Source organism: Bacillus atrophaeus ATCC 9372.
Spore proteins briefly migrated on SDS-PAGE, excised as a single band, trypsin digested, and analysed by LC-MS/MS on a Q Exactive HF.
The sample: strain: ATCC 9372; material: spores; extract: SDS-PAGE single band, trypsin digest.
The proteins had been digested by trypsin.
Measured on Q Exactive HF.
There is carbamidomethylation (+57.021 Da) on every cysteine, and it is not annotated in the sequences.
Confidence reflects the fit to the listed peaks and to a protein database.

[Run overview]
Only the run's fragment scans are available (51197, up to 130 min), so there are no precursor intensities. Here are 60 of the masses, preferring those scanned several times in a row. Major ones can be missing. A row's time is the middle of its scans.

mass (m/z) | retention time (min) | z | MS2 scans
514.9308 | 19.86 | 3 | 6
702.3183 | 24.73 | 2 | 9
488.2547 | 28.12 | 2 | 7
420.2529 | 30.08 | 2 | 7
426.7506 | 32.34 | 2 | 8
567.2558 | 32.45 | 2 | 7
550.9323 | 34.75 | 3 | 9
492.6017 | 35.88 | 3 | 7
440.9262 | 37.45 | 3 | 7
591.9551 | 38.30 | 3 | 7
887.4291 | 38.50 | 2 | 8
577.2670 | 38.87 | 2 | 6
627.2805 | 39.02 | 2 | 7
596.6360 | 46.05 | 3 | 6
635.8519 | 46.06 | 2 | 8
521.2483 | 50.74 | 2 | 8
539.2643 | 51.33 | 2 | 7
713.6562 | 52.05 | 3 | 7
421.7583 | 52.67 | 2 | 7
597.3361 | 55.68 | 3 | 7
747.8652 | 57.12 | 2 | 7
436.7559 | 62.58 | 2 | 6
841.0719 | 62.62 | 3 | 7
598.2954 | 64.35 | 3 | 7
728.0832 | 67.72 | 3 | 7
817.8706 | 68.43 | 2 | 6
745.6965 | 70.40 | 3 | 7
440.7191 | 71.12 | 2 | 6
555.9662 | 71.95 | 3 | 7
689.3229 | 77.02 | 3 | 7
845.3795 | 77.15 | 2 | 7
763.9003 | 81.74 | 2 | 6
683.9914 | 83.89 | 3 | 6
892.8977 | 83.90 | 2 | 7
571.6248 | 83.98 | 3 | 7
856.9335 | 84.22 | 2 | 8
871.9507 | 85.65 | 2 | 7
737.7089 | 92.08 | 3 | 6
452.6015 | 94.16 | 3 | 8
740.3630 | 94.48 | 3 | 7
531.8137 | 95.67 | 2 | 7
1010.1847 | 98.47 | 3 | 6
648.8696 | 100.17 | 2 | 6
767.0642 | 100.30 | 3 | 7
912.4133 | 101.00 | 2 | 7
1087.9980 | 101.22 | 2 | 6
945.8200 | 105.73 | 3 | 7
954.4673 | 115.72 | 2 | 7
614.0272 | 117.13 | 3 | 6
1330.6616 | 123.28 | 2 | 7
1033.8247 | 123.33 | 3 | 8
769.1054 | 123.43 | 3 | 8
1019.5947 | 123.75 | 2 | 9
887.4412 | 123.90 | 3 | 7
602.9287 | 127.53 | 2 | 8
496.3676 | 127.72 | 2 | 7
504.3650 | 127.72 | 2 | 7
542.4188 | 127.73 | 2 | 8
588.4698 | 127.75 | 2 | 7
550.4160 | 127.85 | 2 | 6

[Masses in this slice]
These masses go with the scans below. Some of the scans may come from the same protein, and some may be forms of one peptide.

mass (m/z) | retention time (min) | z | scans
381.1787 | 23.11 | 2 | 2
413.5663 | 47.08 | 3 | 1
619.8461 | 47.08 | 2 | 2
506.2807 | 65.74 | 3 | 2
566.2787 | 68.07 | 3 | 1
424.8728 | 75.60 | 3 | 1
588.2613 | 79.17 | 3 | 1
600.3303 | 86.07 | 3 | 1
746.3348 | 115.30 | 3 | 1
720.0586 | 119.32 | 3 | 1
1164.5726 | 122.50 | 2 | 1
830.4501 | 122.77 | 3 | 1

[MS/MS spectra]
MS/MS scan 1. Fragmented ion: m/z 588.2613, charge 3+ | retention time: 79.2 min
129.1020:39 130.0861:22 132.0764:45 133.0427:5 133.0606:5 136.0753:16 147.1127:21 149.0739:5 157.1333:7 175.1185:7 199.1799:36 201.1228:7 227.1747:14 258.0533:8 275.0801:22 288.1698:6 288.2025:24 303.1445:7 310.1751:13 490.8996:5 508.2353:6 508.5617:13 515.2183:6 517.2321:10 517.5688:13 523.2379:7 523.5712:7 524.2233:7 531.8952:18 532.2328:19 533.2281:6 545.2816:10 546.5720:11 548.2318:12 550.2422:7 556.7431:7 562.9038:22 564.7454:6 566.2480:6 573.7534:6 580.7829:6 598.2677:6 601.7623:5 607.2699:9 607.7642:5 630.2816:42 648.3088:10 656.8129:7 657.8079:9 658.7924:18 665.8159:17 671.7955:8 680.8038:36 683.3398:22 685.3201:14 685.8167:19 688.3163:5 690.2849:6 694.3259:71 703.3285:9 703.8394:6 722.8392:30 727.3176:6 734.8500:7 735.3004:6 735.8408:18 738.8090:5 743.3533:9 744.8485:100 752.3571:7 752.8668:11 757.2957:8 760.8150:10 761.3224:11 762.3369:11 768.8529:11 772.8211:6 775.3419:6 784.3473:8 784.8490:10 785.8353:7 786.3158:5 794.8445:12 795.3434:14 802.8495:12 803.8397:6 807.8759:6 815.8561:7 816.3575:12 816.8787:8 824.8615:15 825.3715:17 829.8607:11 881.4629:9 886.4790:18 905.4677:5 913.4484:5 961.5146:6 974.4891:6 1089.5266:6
Suggested sequence: no confident match

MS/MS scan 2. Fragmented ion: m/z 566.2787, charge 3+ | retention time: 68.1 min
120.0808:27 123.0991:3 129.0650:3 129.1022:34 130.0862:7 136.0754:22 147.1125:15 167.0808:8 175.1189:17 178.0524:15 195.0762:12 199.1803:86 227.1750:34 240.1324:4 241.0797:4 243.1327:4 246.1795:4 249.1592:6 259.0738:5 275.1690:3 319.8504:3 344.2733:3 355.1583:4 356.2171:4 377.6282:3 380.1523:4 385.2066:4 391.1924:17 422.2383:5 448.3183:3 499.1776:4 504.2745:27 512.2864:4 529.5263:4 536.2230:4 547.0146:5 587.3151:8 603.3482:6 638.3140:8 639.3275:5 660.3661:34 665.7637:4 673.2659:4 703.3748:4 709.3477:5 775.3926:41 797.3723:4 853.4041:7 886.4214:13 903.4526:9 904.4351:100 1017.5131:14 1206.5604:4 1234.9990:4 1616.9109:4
Suggested sequence: LYKEYFGSASEFQK [90%]
Assignments:
m/z 147.1125: y1
m/z 275.1690: y2
m/z 422.2383: y3
m/z 638.3140: y5
m/z 709.3477: y6
m/z 853.4041: y8
m/z 129.1022: y1-H2O
m/z 130.0862: y1-NH3
m/z 249.1592: a2
m/z 120.0808: Imm-F
m/z 136.0754: Imm-Y
Probable second peptide in the scan: LLEDGVISER [z=2] - y1 175.1189, b2 227.1750, b3 356.2171, y3 391.1924, y4 504.2745, y5 603.3482, y6 660.3661, y7 775.3926, y8 904.4351, y9 1017.5131

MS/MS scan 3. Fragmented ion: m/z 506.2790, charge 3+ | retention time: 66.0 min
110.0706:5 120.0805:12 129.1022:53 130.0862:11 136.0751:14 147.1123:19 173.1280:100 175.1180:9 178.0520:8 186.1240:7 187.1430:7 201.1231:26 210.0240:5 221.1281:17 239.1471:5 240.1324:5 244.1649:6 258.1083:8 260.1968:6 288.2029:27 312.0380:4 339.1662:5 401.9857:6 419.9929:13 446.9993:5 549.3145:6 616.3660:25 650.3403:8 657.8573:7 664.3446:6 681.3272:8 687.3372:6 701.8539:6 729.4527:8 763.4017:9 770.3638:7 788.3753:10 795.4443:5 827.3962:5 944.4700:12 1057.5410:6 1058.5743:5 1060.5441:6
Suggested sequence: SLQKDDTIEQVLK [99%]
Assignments:
m/z 147.1123: y1
m/z 260.1968: y2
m/z 244.1649: y4 2+
m/z 616.3660: y5
m/z 729.4527: y6
m/z 1060.5441: y9
m/z 201.1231: b2
m/z 687.3372: b6
m/z 788.3753: b7
m/z 129.1022: y1-H2O
m/z 130.0862: y1-NH3
m/z 650.3403: y11-NH3 2+
m/z 770.3638: b7-H2O
m/z 173.1280: a2
m/z 258.1083: int(EQ)

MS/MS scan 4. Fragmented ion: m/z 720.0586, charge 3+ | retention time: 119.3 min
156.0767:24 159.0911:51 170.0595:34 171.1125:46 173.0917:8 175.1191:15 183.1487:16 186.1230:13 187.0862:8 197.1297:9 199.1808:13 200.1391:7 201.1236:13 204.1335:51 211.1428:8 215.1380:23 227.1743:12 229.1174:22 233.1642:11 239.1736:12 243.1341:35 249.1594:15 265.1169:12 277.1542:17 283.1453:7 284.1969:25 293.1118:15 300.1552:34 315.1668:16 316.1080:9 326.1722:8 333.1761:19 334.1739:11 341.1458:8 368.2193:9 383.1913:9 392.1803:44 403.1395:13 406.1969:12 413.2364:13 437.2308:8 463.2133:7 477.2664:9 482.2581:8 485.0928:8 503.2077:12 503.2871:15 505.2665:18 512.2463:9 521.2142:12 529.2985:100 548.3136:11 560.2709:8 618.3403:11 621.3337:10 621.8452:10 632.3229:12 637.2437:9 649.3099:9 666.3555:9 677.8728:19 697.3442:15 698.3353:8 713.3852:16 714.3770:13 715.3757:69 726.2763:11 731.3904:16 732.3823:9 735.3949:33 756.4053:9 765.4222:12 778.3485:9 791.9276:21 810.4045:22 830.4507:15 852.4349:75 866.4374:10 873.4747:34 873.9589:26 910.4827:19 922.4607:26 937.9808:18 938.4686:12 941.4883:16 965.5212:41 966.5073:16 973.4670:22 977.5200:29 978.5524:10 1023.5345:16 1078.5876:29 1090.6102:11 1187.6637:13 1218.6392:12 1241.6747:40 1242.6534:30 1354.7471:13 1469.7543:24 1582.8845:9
Suggested sequence: LGLEYLDLYLIHWPVEGK [99%]
Assignments:
m/z 204.1335: y2
m/z 333.1761: y3
m/z 529.2985: y5
m/z 715.3757: y6
m/z 852.4349: y7
m/z 965.5212: y8
m/z 1078.5876: y9
m/z 1241.6747: y10
m/z 621.3337: y10 2+
m/z 1354.7471: y11
m/z 677.8728: y11 2+
m/z 1469.7543: y12
m/z 735.3949: y12 2+
m/z 1582.8845: y13
m/z 791.9276: y13 2+
m/z 873.4747: y14 2+
m/z 937.9808: y15 2+
m/z 171.1125: b2
m/z 284.1969: b3
m/z 413.2364: b4
m/z 186.1230: y2-H2O
m/z 315.1668: y3-H2O
m/z 713.3852: b12-H2O 2+
m/z 714.3770: p-NH3 3+
m/z 197.1297: int(PV)
m/z 199.1808: int(LI-CO)
m/z 201.1236: int(LD-CO)
m/z 215.1380: int(LE-CO)
m/z 227.1743: int(LI)
m/z 229.1174: int(LD)
m/z 243.1341: int(LE)
m/z 249.1594: int(YL-CO)
m/z 265.1169: int(EY-CO)
m/z 277.1542: int(YL)
m/z 293.1118: int(EY)
m/z 300.1552: int(GLE)
m/z 326.1722: int(PVE)
m/z 383.1913: int(PVEG)
m/z 392.1803: int(YLD)
m/z 406.1969: int(LEY)
m/z 437.2308: int(IHW)
m/z 505.2665: int(YLDL)
m/z 512.2463: int(WPVE)
m/z 159.0911: Imm-W
Probable second peptide in the scan: LHPSDFIYPIFVVEGLEGK [z=3] - y6 632.3229, y7 731.3904, y10 1090.6102, y11 1187.6637

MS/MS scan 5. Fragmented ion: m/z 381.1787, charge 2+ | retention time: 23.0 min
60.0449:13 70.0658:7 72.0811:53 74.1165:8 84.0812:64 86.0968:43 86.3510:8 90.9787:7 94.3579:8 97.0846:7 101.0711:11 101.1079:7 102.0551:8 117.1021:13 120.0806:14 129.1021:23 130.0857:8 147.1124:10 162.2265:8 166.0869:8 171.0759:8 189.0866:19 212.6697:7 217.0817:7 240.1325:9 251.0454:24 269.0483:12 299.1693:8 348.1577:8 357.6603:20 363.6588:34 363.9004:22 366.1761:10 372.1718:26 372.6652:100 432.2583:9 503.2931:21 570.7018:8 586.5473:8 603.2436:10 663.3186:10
Suggested sequence: unknown

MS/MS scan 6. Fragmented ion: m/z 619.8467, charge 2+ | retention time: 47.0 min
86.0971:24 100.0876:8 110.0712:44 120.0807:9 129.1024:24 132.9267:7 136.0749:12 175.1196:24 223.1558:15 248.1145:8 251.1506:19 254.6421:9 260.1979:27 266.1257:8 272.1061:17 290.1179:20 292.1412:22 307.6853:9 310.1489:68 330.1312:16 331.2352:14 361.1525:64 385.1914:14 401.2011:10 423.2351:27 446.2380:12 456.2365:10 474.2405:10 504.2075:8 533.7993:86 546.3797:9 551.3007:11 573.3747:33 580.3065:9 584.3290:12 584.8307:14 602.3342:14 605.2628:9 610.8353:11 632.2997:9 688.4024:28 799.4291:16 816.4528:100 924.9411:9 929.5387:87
Suggested sequence: ATHLQDTAILR [99%]
Assignments:
m/z 175.1196: y1
m/z 573.3747: y5
m/z 688.4024: y6
m/z 816.4528: y7
m/z 929.5387: y8
m/z 533.7993: y9 2+
m/z 584.3290: y10 2+
m/z 310.1489: b3
m/z 423.2351: b4
m/z 551.3007: b5
m/z 799.4291: y7-NH3
m/z 292.1412: b3-H2O
m/z 610.8353: p-H2O 2+
m/z 223.1558: int(HL-CO)
m/z 251.1506: int(HL)
m/z 401.2011: int(DTAI)
m/z 86.0971: Imm-L/I
m/z 110.0712: Imm-H
m/z 584.8307: y10 2+ isotope

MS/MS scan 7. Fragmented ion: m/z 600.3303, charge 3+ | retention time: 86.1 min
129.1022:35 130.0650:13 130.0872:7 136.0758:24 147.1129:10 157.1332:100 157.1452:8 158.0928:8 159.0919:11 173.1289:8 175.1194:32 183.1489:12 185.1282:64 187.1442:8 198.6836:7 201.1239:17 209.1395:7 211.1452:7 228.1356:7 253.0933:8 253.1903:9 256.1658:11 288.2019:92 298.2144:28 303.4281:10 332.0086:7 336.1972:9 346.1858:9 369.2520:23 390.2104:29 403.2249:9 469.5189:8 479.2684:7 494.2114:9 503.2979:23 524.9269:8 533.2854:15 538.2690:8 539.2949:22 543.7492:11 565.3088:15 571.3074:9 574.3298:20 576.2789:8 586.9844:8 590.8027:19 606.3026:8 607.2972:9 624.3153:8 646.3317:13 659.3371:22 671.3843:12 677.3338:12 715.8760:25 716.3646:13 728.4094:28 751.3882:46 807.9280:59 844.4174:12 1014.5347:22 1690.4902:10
Suggested sequence: none found

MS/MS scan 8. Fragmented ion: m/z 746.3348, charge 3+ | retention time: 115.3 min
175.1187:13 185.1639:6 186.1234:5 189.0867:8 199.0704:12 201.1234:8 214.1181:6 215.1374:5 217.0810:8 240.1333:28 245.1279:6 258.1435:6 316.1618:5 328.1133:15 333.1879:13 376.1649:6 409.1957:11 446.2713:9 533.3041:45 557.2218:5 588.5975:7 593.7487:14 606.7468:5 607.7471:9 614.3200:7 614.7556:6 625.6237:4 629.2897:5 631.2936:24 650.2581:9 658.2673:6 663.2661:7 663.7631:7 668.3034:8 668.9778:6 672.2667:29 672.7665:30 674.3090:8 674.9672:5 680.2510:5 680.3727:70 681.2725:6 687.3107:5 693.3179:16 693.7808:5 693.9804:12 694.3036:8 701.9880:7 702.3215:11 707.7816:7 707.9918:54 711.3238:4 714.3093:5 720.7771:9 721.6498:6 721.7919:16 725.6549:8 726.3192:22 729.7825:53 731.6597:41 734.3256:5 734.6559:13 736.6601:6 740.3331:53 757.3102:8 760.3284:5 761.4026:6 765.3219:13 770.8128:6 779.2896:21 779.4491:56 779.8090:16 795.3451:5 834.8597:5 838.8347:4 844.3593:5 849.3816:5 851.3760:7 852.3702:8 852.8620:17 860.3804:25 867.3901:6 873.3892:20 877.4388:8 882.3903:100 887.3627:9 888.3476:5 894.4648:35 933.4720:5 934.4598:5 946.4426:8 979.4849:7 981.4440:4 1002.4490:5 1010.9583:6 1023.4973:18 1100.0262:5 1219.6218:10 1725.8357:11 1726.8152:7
Suggested sequence: unassigned

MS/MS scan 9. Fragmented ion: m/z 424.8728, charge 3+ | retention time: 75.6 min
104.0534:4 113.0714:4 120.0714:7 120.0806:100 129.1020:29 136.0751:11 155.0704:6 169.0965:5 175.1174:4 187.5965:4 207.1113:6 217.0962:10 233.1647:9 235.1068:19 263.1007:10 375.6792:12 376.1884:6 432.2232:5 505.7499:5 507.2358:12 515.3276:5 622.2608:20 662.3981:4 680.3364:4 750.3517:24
Suggested sequence: FDFIKDMNSR [99%]
Assignments:
m/z 175.1174: y1
m/z 376.1884: y3
m/z 507.2358: y4
m/z 622.2608: y5
m/z 750.3517: y6
m/z 375.6792: y6 2+
m/z 432.2232: y7 2+
m/z 505.7499: y8 2+
m/z 263.1007: b2
m/z 235.1068: a2
m/z 104.0534: Imm-M
m/z 120.0806: Imm-F

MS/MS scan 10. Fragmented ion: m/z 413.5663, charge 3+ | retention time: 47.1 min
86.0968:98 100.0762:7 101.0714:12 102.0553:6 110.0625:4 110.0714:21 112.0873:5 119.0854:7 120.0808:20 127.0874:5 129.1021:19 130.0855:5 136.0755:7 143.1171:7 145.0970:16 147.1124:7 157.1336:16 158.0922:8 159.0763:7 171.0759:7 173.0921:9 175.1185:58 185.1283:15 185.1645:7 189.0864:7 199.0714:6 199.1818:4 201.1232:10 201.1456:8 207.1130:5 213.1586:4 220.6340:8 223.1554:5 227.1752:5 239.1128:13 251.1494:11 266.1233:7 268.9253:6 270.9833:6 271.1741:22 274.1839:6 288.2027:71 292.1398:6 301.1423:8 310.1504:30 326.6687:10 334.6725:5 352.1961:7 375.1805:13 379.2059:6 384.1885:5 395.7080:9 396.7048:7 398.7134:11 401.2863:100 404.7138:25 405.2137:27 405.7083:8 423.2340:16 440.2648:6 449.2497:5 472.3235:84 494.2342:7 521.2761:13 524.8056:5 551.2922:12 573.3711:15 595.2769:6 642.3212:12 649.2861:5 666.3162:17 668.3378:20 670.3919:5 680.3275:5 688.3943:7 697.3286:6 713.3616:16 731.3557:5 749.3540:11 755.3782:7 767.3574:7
Same neutral mass as scan 6, at another charge and at about the same time. Shared peaks include that scan's b3, b4, b5, y1, y5 and y6.
Suggested sequence: ATHLQDTAILR [99%]
Assignments:
m/z 175.1185: y1
m/z 288.2027: y2
m/z 401.2863: y3
m/z 201.1456: y3 2+
m/z 472.3235: y4
m/z 573.3711: y5
m/z 688.3943: y6
m/z 173.0921: b2
m/z 310.1504: b3
m/z 423.2340: b4
m/z 551.2922: b5
m/z 666.3162: b6
m/z 384.1885: b7 2+
m/z 158.0922: y1-NH3
m/z 271.1741: y2-NH3
m/z 670.3919: y6-H2O
m/z 292.1398: b3-H2O
m/z 649.2861: b6-NH3
m/z 749.3540: b7-H2O
m/z 375.1805: b7-H2O 2+
m/z 145.0970: a2
m/z 157.1336: int(AI-CO)
m/z 185.1283: int(AI)
m/z 199.1818: int(IL-CO)
m/z 223.1554: int(HL-CO)
m/z 227.1752: int(IL)
m/z 239.1128: int(TH)
m/z 251.1494: int(HL)
m/z 352.1961: int(THL)
m/z 379.2059: int(HLQ)
m/z 494.2342: int(HLQD)
m/z 86.0968: Imm-L/I
m/z 101.0714: Imm-Q
m/z 110.0714: Imm-H
m/z 112.0873: Imm-R-NH3

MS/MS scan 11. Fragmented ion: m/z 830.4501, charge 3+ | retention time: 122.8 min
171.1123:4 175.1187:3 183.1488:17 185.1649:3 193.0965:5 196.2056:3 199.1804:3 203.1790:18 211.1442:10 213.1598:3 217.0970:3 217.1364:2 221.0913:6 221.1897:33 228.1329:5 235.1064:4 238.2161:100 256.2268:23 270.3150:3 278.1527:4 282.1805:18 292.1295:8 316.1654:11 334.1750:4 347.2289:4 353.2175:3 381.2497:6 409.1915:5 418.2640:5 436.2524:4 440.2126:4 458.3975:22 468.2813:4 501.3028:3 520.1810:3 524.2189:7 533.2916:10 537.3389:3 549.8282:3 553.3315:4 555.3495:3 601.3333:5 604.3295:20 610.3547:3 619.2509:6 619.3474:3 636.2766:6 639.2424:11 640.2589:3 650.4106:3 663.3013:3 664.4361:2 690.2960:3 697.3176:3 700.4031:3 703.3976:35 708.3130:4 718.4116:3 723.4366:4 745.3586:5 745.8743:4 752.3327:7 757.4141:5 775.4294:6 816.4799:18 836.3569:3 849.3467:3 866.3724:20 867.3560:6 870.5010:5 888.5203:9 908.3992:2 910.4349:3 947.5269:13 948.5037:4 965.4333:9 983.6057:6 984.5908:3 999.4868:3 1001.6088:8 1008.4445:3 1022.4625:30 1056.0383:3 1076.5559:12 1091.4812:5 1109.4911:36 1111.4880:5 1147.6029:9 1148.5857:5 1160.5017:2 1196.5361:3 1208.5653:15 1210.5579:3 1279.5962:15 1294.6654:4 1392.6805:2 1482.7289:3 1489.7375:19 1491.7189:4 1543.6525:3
Suggested sequence: ITVLHADEVIEATDEPVRAVRR [50%] or QVLSSRHPAVIYPGNIQGRHMK isolated at M+1 [5%]
Assignments, assuming the first:
m/z 175.1187: y1
m/z 1489.7375: b14-H2O
Probable second peptide in the scan: FSVLTAVGLLPIAVSGVNIDDMMK [z=3] - b2 235.1064, y2 278.1527, b3 334.1750, y3 409.1915, y4 524.2189, b6 619.3474, b7 718.4116, y6 752.3327, b8 775.4294, y7 866.3724, b9 888.5203, b10 1001.6088, y9 1022.4625, y10 1109.4911, y11 1208.5653, y12 1279.5962, y13 1392.6805

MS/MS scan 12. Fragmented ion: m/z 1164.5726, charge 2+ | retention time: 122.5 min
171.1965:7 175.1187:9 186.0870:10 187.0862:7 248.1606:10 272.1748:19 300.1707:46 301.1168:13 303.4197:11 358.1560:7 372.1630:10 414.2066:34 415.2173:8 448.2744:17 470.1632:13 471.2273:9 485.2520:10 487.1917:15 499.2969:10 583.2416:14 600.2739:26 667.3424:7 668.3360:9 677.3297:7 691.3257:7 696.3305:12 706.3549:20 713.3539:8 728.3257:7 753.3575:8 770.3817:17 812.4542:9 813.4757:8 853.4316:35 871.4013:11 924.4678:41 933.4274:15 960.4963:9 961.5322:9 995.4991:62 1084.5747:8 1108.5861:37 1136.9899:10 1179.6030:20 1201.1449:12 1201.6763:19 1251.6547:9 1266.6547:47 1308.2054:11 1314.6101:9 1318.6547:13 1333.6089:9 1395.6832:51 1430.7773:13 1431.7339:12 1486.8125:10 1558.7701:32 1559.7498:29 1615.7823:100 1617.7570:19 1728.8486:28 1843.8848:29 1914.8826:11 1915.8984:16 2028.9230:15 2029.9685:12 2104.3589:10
Suggested sequence: IWNADLGYESAIAAFEESLTK [99%]
Assignments:
m/z 248.1606: y2
m/z 448.2744: y4
m/z 706.3549: y6
m/z 853.4316: y7
m/z 924.4678: y8
m/z 995.4991: y9
m/z 1108.5861: y10
m/z 1179.6030: y11
m/z 1266.6547: y12
m/z 1395.6832: y13
m/z 1558.7701: y14
m/z 1615.7823: y15
m/z 1728.8486: y16
m/z 1843.8848: y17
m/z 300.1707: b2
m/z 414.2066: b3
m/z 485.2520: b4
m/z 600.2739: b5
m/z 713.3539: b6
m/z 770.3817: b7
m/z 583.2416: b5-NH3
m/z 696.3305: b6-NH3
m/z 753.3575: b7-NH3
m/z 272.1748: a2
m/z 186.0870: int(NA)
m/z 372.1630: int(WNA)
m/z 487.1917: int(WNAD)

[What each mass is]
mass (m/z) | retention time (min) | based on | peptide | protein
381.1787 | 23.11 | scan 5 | no label | -
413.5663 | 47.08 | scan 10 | ATHLQDTAILR | 2,5-diketo-D-gluconic acid reductase (A0ABM5LZU6)
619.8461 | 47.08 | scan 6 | ATHLQDTAILR | 2,5-diketo-D-gluconic acid reductase (A0ABM5LZU6)
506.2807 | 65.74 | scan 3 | SLQKDDTIEQVLK | Spore germination receptor subunit (A0ABM5M4D5)
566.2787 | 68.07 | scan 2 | LYKEYFGSASEFQK | guaC
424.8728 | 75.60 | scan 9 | FDFIKDMNSR | guaC
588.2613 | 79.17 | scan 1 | no label | -
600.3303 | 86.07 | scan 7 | no label | -
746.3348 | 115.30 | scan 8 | no label | -
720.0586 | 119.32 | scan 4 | LGLEYLDLYLIHWPVEGK | 2,5-diketo-D-gluconic acid reductase (A0ABM5LZU6)
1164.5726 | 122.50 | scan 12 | IWNADLGYESAIAAFEESLTK | 2,5-diketo-D-gluconic acid reductase (A0ABM5LZU6)
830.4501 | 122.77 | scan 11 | ITVLHADEVIEATDEPVRAVRR (uncertain) | -

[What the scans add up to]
- Scans 2 and 9: 2 peptides of GMP reductase (guaC, A0ABM5M0Z8). These scans cover residues 75-84 and 250-263 of its 326 residues.
- Scans 4, 6, 10 and 12: 3 peptides of 2,5-diketo-D-gluconic acid reductase (BATR1942_12310, A0ABM5LZU6). These scans cover residues 2-12 and 84-122 of its 280 residues.